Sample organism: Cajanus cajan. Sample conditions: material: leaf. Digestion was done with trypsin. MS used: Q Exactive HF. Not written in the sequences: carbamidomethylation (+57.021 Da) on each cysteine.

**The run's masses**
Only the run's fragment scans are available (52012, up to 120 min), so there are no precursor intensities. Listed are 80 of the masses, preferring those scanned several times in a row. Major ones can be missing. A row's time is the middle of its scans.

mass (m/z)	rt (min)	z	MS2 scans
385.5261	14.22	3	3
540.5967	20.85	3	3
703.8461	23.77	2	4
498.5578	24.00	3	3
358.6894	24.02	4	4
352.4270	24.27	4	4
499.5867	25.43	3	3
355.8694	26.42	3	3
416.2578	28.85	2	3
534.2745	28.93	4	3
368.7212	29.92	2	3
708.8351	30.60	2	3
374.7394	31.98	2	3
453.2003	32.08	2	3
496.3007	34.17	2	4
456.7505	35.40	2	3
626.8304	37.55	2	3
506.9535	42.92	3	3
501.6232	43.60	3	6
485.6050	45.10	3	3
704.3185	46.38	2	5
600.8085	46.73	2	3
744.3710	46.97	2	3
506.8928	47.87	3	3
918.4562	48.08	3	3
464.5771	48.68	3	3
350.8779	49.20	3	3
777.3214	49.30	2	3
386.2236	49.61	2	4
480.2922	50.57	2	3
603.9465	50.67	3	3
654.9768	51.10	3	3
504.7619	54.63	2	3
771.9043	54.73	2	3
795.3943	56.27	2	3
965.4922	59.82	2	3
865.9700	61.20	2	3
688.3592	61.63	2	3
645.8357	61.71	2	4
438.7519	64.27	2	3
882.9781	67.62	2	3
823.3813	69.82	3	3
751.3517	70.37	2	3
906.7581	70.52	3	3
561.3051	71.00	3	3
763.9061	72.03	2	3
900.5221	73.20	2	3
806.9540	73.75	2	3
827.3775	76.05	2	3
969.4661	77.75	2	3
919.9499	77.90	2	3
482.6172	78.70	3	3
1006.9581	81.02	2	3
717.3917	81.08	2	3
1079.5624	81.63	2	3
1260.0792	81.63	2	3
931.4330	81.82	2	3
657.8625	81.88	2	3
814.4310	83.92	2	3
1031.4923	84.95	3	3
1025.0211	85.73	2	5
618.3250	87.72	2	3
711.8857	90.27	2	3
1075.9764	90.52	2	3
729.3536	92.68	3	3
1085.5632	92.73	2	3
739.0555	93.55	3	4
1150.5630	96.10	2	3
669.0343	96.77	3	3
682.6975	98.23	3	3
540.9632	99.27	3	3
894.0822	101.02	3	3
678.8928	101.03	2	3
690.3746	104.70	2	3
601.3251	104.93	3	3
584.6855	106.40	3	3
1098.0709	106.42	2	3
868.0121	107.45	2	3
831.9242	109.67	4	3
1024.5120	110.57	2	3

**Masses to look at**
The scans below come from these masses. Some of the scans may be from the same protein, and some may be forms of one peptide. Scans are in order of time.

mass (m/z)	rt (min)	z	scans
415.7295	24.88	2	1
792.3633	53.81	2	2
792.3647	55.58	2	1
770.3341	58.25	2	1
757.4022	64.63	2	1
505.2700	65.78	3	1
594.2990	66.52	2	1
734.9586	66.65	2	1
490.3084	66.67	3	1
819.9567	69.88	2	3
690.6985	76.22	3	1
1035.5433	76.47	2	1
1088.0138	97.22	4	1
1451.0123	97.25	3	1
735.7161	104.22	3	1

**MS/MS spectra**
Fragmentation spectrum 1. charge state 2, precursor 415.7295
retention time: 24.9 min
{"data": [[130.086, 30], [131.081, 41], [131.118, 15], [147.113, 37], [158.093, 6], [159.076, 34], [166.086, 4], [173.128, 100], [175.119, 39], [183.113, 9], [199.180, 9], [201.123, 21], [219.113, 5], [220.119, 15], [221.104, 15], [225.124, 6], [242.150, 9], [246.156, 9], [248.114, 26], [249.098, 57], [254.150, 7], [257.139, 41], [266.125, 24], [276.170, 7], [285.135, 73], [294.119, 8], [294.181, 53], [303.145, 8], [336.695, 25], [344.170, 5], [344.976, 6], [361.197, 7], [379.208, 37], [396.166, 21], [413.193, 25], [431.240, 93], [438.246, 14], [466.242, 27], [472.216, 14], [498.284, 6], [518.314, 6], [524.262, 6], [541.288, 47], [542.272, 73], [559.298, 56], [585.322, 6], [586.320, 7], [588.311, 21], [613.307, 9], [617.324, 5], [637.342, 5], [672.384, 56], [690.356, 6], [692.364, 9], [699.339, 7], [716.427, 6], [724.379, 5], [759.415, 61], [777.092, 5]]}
Fragment assignments:
  147.11 y1
  294.18 y2
  431.24 y3
  559.30 y4
  672.38 y5
  336.70 y5++
  759.42 y6
  159.08 b2
  130.09 y1-NH3
  276.17 y2-H2O
  541.29 y4-H2O
  542.27 y4-NH3
  254.15 b3-H2O
  131.08 a2
  173.13 internal SL-CO
  183.11 internal SL-H2O
  201.12 internal SL
  242.15 internal LQ
  257.14 internal HF-CO
  266.13 internal QH
  285.14 internal HF
  379.21 internal LQH
  413.19 internal QHF
  466.24 internal SLQH
Putative peptide: ASLQHFK (near certain, 99%)

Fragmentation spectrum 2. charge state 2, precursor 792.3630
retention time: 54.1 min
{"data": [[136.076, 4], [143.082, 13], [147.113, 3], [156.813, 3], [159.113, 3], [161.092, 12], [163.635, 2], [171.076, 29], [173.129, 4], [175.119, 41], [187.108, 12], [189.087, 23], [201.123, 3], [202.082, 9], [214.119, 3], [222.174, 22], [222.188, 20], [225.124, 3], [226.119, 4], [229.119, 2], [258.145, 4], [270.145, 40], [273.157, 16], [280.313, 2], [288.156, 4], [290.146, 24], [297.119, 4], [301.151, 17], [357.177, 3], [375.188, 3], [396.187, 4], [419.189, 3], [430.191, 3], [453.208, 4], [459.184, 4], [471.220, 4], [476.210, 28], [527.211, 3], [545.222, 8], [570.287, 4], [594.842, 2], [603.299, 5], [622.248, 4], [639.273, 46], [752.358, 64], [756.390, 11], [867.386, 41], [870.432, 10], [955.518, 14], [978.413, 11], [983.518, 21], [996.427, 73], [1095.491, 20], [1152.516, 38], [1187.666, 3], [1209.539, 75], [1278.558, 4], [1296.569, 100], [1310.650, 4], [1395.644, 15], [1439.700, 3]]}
Fragment assignments:
  175.12 y1
  290.15 y2
  419.19 y3
  476.21 y4
  639.27 y5
  752.36 y6
  867.39 y7
  996.43 y8
  1095.49 y9
  1152.52 y10
  1209.54 y11
  1296.57 y12
  1395.64 y13
  189.09 b2
  288.16 b3
  375.19 b4
  459.18 y4-NH3
  622.25 y5-NH3
  978.41 y8-H2O
  1278.56 y12-H2O
  171.08 b2-H2O
  270.15 b3-H2O
  357.18 b4-H2O
  471.22 b6-H2O
  570.29 b7-H2O
  161.09 a2
  159.11 internal VS-CO
  173.13 internal TV-CO
  187.11 internal VS
  201.12 internal TV
  202.08 internal SGG
  214.12 internal GGV
  229.12 internal VE
  301.15 internal VSGG
  136.08 imm(Y)
Putative peptide: STVSGGVEDIYGEDR (near certain, 99%)

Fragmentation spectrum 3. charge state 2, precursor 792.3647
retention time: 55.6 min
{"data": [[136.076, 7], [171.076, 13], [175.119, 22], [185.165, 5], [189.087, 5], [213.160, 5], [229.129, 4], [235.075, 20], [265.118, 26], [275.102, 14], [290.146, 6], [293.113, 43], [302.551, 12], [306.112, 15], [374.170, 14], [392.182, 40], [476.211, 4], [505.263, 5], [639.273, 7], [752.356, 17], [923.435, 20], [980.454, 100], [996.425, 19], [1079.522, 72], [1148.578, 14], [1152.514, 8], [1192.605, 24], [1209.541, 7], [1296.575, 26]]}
Same precursor as scan 2, but 2 min later. Recurring here: that scan's y2, y4, y5, y6, y8, y10, y11 and y12.
Fragment assignments:
  175.12 y1
  290.15 y2
  476.21 y4
  639.27 y5
  752.36 y6
  996.43 y8
  1152.51 y10
  1209.54 y11
  1296.58 y12
  189.09 b2
  171.08 b2-H2O
  136.08 imm(Y)
Putative peptide: STVSGGVEDIYGEDR (near certain, 99%)
Apparently also in the isolation window: EYVIVGGGNSAGYAAR/2 at m/z 792.39, with b2 293.11, b3 392.18, b4 505.26, y10 923.44, y11 980.45, y12 1079.52, y13 1192.61

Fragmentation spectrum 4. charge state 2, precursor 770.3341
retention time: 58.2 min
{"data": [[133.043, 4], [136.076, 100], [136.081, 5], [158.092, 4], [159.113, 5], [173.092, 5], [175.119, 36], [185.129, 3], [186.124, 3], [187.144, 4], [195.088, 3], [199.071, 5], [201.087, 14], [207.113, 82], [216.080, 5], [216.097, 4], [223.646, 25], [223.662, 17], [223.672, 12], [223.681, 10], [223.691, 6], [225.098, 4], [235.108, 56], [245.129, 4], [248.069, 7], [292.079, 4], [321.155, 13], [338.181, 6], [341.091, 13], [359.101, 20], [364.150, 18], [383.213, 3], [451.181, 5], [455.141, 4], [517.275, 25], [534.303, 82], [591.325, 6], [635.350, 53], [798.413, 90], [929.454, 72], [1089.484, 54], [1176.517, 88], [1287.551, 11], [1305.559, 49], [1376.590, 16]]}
Fragment assignments:
  175.12 y1
  338.18 y2
  534.30 y4
  635.35 y5
  798.41 y6
  929.45 y7
  1089.48 y8
  1176.52 y9
  1305.56 y10
  1376.59 y11
  235.11 b2
  364.15 b3
  451.18 b4
  158.09 y1-NH3
  321.16 y2-NH3
  517.28 y4-NH3
  1287.55 y10-H2O
  207.11 a2
  173.09 internal AE-CO
  201.09 internal AE
  248.07 internal SC
  292.08 internal CM
  455.14 internal CMY
  133.04 imm(C(cam))
  136.08 imm(Y)
Putative peptide: YAESCMYTPVYR (near certain, 99%)

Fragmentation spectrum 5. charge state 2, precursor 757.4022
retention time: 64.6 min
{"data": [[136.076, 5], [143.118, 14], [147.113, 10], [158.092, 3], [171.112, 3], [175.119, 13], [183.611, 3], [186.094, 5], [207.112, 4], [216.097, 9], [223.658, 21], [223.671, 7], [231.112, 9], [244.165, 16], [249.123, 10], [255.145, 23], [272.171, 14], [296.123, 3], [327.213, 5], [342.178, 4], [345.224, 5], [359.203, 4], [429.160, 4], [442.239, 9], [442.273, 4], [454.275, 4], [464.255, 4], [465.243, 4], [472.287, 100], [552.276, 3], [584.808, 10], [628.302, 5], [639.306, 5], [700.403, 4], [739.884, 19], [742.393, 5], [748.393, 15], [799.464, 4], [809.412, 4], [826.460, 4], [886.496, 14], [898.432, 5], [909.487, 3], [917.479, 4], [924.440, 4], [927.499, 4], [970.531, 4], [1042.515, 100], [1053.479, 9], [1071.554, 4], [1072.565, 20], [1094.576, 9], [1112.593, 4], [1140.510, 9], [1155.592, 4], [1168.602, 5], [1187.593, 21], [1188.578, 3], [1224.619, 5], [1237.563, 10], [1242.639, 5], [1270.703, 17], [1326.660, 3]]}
Fragment assignments:
  175.12 y1
  272.17 y2
  359.20 y3
  472.29 y4
  700.40 y6
  799.46 y7
  886.50 y8
  1072.57 y10
  1187.59 y11
  171.11 b2
  327.21 b3
  442.24 b4
  628.30 b6
  927.50 b9
  464.26 b9++
  1042.52 b10
  1155.59 b11
  1242.64 b12
  158.09 y1-NH3
  255.15 y2-NH3
  342.18 y3-NH3
  454.28 y4-H2O
  1326.66 y12-NH3
  909.49 b9-H2O
  1224.62 b12-H2O
  143.12 a2
  748.39 precursor-H2O++
Putative peptide: GLRDGESVLDLSPR (near certain, 99%)

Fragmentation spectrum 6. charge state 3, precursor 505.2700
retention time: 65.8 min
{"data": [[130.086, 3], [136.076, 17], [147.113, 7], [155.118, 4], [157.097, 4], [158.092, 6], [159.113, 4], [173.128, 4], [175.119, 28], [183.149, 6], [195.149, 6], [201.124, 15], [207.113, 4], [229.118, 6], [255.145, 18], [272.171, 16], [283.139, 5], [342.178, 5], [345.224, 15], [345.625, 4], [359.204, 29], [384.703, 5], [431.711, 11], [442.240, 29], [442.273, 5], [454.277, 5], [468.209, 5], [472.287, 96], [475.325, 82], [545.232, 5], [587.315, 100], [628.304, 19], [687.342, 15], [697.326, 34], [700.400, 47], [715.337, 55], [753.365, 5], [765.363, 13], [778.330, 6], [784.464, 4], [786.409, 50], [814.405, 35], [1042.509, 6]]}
Same neutral mass as scan 5, in a different charge state. Recurring here: scan 5's b4, b6, b10, y1, y2, y3, y4 and y6.
Fragment assignments:
  175.12 y1
  272.17 y2
  359.20 y3
  472.29 y4
  587.32 y5
  700.40 y6
  442.24 b4
  628.30 b6
  715.34 b7
  814.41 b8
  1042.51 b10
  158.09 y1-NH3
  255.15 y2-NH3
  342.18 y3-NH3
  454.28 y4-H2O
  697.33 b7-H2O
  687.34 a7
  786.41 a8
  173.13 internal LS-CO
  201.12 internal LS
  229.12 internal LD
Putative peptide: GLRDGESVLDLSPR (near certain, 99%)

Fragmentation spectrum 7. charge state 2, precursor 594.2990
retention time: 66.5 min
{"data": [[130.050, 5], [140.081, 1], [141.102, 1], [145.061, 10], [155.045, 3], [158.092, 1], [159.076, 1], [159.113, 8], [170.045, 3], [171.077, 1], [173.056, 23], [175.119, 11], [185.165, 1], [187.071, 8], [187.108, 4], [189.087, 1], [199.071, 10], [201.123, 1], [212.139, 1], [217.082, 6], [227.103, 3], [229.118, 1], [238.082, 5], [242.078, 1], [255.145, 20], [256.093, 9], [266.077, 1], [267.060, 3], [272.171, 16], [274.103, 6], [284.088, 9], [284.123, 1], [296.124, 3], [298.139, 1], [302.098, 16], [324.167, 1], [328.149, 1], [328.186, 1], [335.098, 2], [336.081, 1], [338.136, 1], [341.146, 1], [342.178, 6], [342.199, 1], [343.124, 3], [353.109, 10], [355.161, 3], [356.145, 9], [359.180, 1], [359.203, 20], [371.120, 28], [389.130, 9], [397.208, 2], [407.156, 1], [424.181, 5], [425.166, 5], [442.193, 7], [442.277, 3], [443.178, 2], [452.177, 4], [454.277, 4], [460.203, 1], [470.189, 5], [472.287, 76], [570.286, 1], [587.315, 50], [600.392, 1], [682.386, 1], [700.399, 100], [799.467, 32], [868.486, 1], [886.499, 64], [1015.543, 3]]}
Against scan 6, this peptide measures about 326.20 Da lighter. Shared peaks include that scan's y1, y2, y3, y4, y5 and y6. Moved by the same mass: scan 6's b6 to 302.10 (b3 here), b7 to 389.13 (b4 here).
Fragment assignments:
  175.12 y1
  272.17 y2
  359.20 y3
  472.29 y4
  587.32 y5
  700.40 y6
  799.47 y7
  886.50 y8
  1015.54 y9
  173.06 b2
  302.10 b3
  389.13 b4
  158.09 y1-NH3
  255.15 y2-NH3
  342.18 y3-NH3
  454.28 y4-H2O
  570.29 y5-NH3
  682.39 y6-H2O
  868.49 y8-H2O
  155.05 b2-H2O
  284.09 b3-H2O
  371.12 b4-H2O
  470.19 b5-H2O
  145.06 a2
  274.10 a3
  159.08 internal GE-CO
  159.11 internal SV-CO
  187.07 internal GE
  187.11 internal SV
  189.09 internal ES-CO
  199.07 internal ES-H2O
  201.12 internal LS
  217.08 internal ES
  229.12 internal LD
  328.19 internal VLD
Putative peptide: DGESVLDLSPR (near certain, 99%)

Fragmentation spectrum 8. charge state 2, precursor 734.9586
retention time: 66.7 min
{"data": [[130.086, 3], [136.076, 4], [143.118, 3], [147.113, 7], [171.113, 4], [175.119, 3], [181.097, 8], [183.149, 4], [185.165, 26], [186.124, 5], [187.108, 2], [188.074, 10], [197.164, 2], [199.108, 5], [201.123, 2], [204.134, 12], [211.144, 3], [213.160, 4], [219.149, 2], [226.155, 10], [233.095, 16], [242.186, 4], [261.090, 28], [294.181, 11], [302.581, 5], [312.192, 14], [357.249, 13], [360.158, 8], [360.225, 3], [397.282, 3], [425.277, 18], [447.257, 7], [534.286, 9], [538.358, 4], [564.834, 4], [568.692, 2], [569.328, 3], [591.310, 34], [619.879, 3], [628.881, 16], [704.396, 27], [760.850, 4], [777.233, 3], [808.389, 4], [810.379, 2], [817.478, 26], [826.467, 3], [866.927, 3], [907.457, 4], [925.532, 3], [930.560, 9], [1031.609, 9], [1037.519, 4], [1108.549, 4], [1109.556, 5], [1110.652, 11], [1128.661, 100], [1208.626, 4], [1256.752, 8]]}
Fragment assignments:
  147.11 y1
  204.13 y2
  360.23 y4
  447.26 y5
  534.29 y6
  591.31 y7
  704.40 y8
  817.48 y9
  930.56 y10
  1031.61 y11
  1128.66 y12
  564.83 y12++
  1256.75 y13
  628.88 y13++
  213.16 b2
  130.09 y1-NH3
  186.12 y2-H2O
  187.11 y2-NH3
  1110.65 y12-H2O
  619.88 y13-H2O++
  185.17 a2
  143.12 internal IG-CO
  171.11 internal IG
  181.10 internal PT-H2O
  199.11 internal PT
  226.16 internal KP
  242.19 internal IK
  294.18 internal PTI-H2O
  312.19 internal PTI
  397.28 internal ILIG
  425.28 internal PTIL
  538.36 internal PTILI
Putative peptide: VIKPTILIGSSGVGK (near certain, 99%)

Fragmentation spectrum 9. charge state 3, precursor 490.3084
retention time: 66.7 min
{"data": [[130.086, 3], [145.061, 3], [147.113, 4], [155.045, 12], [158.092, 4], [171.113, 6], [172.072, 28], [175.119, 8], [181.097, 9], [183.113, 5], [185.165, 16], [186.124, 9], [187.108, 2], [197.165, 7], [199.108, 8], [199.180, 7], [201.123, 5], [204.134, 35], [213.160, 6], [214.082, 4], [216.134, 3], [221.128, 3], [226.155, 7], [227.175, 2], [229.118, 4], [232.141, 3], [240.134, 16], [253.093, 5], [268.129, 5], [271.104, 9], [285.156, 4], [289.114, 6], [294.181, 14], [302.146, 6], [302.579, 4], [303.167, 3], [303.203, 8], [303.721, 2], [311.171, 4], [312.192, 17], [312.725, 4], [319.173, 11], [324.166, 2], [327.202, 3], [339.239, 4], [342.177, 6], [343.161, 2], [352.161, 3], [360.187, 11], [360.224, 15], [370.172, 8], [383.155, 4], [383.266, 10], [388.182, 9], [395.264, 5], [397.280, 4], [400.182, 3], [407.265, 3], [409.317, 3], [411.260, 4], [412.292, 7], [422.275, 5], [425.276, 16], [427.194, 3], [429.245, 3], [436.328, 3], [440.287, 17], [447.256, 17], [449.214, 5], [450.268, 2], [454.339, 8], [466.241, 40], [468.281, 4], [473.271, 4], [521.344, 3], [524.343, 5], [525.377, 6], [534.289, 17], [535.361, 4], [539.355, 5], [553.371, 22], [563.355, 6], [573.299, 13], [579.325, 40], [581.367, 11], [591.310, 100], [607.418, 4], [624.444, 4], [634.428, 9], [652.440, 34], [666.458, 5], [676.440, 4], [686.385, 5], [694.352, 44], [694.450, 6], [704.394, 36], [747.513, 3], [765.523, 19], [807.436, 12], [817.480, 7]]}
The same neutral mass as scan 8, at another charge and at about the same time. The peaks in common include scan 8's y1, y2, y4, y5, y6, y7, y8 and y9.
Fragment assignments:
  147.11 y1
  204.13 y2
  303.20 y3
  360.22 y4
  447.26 y5
  534.29 y6
  591.31 y7
  704.39 y8
  817.48 y9
  213.16 b2
  539.36 b5
  652.44 b6
  765.52 b7
  383.27 b7++
  130.09 y1-NH3
  186.12 y2-H2O
  187.11 y2-NH3
  429.25 y5-H2O
  573.30 y7-H2O
  686.39 y8-H2O
  521.34 b5-H2O
  634.43 b6-H2O
  747.51 b7-H2O
  185.17 a2
  624.44 a6
  289.11 internal GSSG
  294.18 internal PTI-H2O
  312.19 internal PTI
  327.20 internal KPT
  339.24 internal IKP
  397.28 internal ILIG
  425.28 internal PTIL
  440.29 internal IKPT
Putative peptide: VIKPTILIGSSGVGK (near certain, 99%)
Apparently also in the isolation window: GNLDIFSGR/2 at m/z 489.75, with b2 172.07, y1 175.12, y2 232.14, b3 285.16, y3 319.17, b4 400.18, y4 466.24, y5 579.33, y6 694.35, y7 807.44

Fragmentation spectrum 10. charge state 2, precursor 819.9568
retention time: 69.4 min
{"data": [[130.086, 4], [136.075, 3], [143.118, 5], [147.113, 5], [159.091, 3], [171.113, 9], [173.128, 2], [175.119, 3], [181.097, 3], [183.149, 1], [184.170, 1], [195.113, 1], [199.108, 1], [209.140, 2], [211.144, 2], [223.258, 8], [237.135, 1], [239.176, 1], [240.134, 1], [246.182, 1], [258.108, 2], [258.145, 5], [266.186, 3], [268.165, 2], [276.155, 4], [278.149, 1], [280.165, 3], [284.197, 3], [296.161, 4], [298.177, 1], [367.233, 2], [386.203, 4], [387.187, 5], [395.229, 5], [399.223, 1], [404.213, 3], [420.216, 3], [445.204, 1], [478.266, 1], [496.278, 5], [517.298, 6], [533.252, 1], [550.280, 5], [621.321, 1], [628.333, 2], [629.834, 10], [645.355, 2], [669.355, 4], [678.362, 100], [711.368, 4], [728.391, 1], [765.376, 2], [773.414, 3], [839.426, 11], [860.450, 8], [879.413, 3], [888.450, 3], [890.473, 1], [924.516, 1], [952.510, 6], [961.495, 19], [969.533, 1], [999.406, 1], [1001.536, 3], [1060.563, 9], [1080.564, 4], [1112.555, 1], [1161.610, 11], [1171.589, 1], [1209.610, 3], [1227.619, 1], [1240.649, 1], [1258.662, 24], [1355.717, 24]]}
Fragment assignments:
  147.11 y1
  276.16 y2
  404.21 y3
  517.30 y4
  645.36 y5
  773.41 y6
  860.45 y7
  961.50 y8
  1060.56 y9
  1161.61 y10
  1258.66 y11
  629.83 y11++
  1355.72 y12
  678.36 y12++
  171.11 b2
  284.20 b3
  130.09 y1-NH3
  258.15 y2-H2O
  386.20 y3-H2O
  387.19 y3-NH3
  628.33 y5-NH3
  1240.65 y11-H2O
  621.32 y11-NH3++
  669.36 y12-H2O++
  266.19 b3-H2O
  143.12 a2
  181.10 internal PT-H2O
  183.15 internal LP-CO
  195.11 internal PP
  199.11 internal PT
  211.14 internal LP
  258.11 internal QE
  278.15 internal PPT-H2O
  280.17 internal PTV-H2O
  296.16 internal PPT
  298.18 internal PTV
  395.23 internal PPTV
  399.22 internal PTVT
  445.20 internal TSQQ
  496.28 internal PPTVT
Putative peptide: GLLPPTVTSQQLQEK (near certain, 99%)

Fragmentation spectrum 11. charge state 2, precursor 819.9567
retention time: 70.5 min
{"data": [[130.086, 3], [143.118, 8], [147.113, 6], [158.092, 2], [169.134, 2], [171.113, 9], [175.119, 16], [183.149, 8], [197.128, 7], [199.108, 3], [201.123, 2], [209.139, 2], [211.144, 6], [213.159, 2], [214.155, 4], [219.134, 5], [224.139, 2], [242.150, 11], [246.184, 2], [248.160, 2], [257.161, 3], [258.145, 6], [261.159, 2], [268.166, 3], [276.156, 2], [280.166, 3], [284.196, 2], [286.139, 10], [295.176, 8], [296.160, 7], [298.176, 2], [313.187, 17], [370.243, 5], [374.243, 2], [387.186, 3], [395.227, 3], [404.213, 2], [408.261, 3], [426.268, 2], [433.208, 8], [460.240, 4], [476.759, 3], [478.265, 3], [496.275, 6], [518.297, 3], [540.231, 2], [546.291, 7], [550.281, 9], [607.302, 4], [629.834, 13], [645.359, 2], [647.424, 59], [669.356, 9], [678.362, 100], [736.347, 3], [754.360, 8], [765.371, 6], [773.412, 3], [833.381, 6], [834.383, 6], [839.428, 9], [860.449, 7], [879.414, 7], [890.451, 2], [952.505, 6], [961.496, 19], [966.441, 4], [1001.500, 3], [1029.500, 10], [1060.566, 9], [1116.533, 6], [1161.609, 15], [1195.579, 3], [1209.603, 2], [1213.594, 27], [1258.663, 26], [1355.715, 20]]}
The same precursor as scan 10. Shared peaks include scan 10's y7, y8, y9, y10, y11, y11++, y12 and y12++.
Fragment assignments:
  147.11 y1
  276.16 y2
  404.21 y3
  645.36 y5
  773.41 y6
  860.45 y7
  961.50 y8
  1060.57 y9
  1161.61 y10
  1258.66 y11
  629.83 y11++
  1355.72 y12
  678.36 y12++
  171.11 b2
  284.20 b3
  130.09 y1-NH3
  258.15 y2-H2O
  387.19 y3-NH3
  669.36 y12-H2O++
  143.12 a2
  183.15 internal LP-CO
  199.11 internal PT
  201.12 internal TV
  211.14 internal LP
  214.16 internal QL-CO
  242.15 internal QL
  280.17 internal PTV-H2O
  296.16 internal PPT
  298.18 internal PTV
  395.23 internal PPTV
  496.28 internal PPTVT
Putative peptide: GLLPPTVTSQQLQEK (near certain, 99%)

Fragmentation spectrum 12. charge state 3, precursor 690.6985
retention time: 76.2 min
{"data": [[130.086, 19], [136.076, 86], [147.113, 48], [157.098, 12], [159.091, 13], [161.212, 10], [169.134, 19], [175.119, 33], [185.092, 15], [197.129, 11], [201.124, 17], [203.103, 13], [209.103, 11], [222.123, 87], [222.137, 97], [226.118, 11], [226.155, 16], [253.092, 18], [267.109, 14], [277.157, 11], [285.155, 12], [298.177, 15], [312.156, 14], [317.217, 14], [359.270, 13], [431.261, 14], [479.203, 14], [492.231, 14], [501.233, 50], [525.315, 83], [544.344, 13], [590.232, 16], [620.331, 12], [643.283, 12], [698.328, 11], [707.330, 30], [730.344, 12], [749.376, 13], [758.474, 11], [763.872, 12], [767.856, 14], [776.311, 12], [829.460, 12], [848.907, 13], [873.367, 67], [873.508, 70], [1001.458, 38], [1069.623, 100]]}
Fragment assignments: none made
Putative peptide: not identified

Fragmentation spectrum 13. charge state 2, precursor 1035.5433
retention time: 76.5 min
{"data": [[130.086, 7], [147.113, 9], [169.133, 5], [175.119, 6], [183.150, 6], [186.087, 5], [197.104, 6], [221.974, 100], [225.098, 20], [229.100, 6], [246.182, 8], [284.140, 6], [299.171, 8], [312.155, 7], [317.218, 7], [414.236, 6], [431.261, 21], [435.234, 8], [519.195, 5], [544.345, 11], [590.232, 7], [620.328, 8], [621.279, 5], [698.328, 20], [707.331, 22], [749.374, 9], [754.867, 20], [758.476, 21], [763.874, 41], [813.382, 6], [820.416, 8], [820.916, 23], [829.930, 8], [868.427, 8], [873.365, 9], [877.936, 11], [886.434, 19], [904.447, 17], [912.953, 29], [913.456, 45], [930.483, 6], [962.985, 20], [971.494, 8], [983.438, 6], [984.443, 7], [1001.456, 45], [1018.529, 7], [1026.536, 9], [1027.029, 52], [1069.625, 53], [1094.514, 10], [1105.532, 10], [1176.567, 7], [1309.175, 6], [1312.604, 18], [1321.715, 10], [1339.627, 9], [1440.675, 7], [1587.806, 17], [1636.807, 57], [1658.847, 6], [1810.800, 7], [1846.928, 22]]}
Fragment assignments: none made
Putative peptide: no reliable match

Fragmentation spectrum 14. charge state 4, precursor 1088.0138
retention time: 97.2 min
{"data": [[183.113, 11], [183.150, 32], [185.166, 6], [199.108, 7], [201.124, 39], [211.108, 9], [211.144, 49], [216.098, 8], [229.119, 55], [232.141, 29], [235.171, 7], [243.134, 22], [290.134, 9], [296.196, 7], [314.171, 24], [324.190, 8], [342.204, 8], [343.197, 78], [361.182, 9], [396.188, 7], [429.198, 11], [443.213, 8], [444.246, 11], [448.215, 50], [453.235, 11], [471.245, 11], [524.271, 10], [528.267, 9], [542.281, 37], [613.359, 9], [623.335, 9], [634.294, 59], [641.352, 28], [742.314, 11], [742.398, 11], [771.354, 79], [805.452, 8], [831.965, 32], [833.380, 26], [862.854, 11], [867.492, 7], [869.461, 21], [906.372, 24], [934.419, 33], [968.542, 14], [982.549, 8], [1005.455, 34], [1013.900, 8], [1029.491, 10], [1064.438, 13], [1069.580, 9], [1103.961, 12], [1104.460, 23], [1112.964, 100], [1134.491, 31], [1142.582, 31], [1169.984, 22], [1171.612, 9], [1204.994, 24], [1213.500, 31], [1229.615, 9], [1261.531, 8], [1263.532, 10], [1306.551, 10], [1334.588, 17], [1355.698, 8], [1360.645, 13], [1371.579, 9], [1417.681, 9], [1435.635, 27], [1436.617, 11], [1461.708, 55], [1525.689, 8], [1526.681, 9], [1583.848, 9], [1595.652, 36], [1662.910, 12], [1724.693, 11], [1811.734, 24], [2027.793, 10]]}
Fragment assignments:
  232.14 y2
  361.18 y3
  448.22 y4
  634.29 y5
  771.35 y6
  934.42 y7
  1005.46 y8
  1134.49 y9
  1263.53 y10
  1334.59 y11
  1435.64 y12
  1595.65 y13
  1724.69 y14
  862.85 y14++
  1811.73 y15
  906.37 y15++
  1013.90 y17++
  1064.44 y18++
  1112.96 y19++
  742.31 y19+++
  1169.98 y20++
  1213.50 y21++
  1525.69 y27++
  229.12 b2
  342.20 b3
  471.25 b4
  542.28 b5
  641.35 b6
  742.40 b7
  216.10 y4-NH3++
  1103.96 y19-H2O++
  1104.46 y19-NH3++
  1204.99 y21-NH3++
  1261.53 y22-NH3++
  211.11 b2-H2O
  324.19 b3-H2O
  453.24 b4-H2O
  524.27 b5-H2O
  623.34 b6-H2O
  201.12 a2
  613.36 a6
  183.15 internal PL-CO
  199.11 internal PT
  211.14 internal PL
  243.13 internal IE
  314.17 internal IEA
Putative peptide: EVIEAVTSINDKPLVMALSNPTSQSECTAEEAYHWSEGR (near certain, 99%)

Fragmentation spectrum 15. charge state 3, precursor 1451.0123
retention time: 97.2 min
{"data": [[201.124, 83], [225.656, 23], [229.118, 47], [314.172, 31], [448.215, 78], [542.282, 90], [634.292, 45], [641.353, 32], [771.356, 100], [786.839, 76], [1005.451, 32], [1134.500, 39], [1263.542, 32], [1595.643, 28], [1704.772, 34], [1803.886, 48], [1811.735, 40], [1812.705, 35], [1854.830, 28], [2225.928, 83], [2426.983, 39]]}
Fragment assignments:
  448.22 y4
  634.29 y5
  771.36 y6
  1005.45 y8
  1134.50 y9
  1263.54 y10
  1595.64 y13
  1811.74 y15
  2225.93 y19
  2426.98 y21
  1704.77 y30++
  229.12 b2
  542.28 b5
  641.35 b6
  201.12 a2
  314.17 internal IEA
Putative peptide: EVIEAVTSINDKPLVMALSNPTSQ(deam)SECTAEEAYHWSEGR with an M+1 precursor (toss-up, 45%) or EVIEAVTSINDKPLVMALSN(deam)PTSQSECTAEEAYHWSEGR with an M+1 precursor (long shot, 35%) or EVIEAVTSIN(deam)DKPLVMALSNPTSQSECTAEEAYHWSEGR with an M+1 precursor (long shot, 10%)

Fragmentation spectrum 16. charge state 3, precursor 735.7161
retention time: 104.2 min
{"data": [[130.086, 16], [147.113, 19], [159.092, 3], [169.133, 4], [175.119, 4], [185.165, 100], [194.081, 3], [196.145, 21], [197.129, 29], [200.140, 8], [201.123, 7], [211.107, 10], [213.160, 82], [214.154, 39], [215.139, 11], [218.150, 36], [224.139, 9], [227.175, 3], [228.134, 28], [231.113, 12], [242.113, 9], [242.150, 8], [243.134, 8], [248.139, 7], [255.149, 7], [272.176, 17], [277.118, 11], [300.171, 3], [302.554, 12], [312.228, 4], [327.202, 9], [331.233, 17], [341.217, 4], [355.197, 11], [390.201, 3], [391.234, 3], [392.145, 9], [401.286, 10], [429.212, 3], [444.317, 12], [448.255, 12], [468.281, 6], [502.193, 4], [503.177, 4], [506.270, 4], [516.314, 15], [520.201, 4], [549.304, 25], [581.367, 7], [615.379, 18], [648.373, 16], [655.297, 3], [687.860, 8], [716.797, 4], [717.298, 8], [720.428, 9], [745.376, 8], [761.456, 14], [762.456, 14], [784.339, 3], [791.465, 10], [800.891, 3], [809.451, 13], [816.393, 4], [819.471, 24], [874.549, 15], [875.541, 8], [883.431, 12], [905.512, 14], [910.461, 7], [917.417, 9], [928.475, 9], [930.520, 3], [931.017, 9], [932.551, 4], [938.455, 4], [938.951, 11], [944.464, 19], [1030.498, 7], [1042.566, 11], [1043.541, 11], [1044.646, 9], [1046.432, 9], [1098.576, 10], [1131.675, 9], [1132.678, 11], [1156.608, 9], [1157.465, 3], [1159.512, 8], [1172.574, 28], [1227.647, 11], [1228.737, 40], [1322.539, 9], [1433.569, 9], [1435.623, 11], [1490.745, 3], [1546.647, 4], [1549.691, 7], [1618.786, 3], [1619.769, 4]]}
Fragment assignments:
  147.11 y1
  218.15 y2
  331.23 y3
  444.32 y4
  720.43 y6
  791.47 y7
  905.51 y8
  1042.57 y9
  1156.61 y10
  1227.65 y11
  687.86 y12++
  745.38 y13++
  1618.79 y14
  883.43 y15++
  213.16 b2
  312.23 b3
  130.09 y1-NH3
  200.14 y2-H2O
  201.12 y2-NH3
  800.89 y14-H2O++
  938.46 y16-H2O++
  938.95 y16-NH3++
  185.17 a2
  341.22 internal LVQ
  390.20 internal FEL
  392.15 internal FED
  520.20 internal QFED
Putative peptide: VLVQFEDFANHNAFELLAK (near certain, 99%)
Apparently also in the isolation window: QLPSGLLLVTGPFK/2 at m/z 735.44, with b2 242.15, y3 391.23, y4 448.26, y5 549.30, y6 648.37, y7 761.46, y10 1044.65, y11 1131.68, y12 1228.74

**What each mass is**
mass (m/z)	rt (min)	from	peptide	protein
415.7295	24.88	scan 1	ASLQHFK	a variant or close relative of Malic enzyme (A0A151T3P8)
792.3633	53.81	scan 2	STVSGGVEDIYGEDR	Malic enzyme (A0A151T3P8)
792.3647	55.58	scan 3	STVSGGVEDIYGEDR	Malic enzyme (A0A151T3P8)
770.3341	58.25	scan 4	YAESCMYTPVYR	a variant or close relative of Malic enzyme (A0A151T3P8)
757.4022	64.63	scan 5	GLRDGESVLDLSPR	Malic enzyme (A0A151T3P8)
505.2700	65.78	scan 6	GLRDGESVLDLSPR	Malic enzyme (A0A151T3P8)
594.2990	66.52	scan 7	DGESVLDLSPR	Malic enzyme (A0A151T3P8)
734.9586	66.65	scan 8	VIKPTILIGSSGVGK	a variant or close relative of Malic enzyme (A0A151T3P8)
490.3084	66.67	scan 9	VIKPTILIGSSGVGK	a variant or close relative of Malic enzyme (A0A151T3P8)
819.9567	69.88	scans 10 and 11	GLLPPTVTSQQLQEK	a variant or close relative of Malic enzyme (A0A151T3P8)
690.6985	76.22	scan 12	unlabelled	-
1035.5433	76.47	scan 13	unlabelled	-
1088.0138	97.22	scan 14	EVIEAVTSINDKPLVMALSNPTSQSECTAEEAYHWSEGR	a variant or close relative of Malic enzyme (A0A151T3P8)
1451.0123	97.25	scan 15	EVIEAVTSINDKPLVMALSNPTSQ(deam)SECTAEEAYHWSEGR with an M+1 precursor (uncertain)	a variant or close relative of Malic enzyme (A0A151T3P8)
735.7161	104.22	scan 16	VLVQFEDFANHNAFELLAK	a variant or close relative of Malic enzyme (A0A151T3P8)

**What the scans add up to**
- Scans 1, 2, 3, 4, 5, 6, 7, 8, 9, 10, 11, 14, 15 and 16: 9 peptides of Malic enzyme (KK1_016168, A0A151T3P8) or of its close relatives.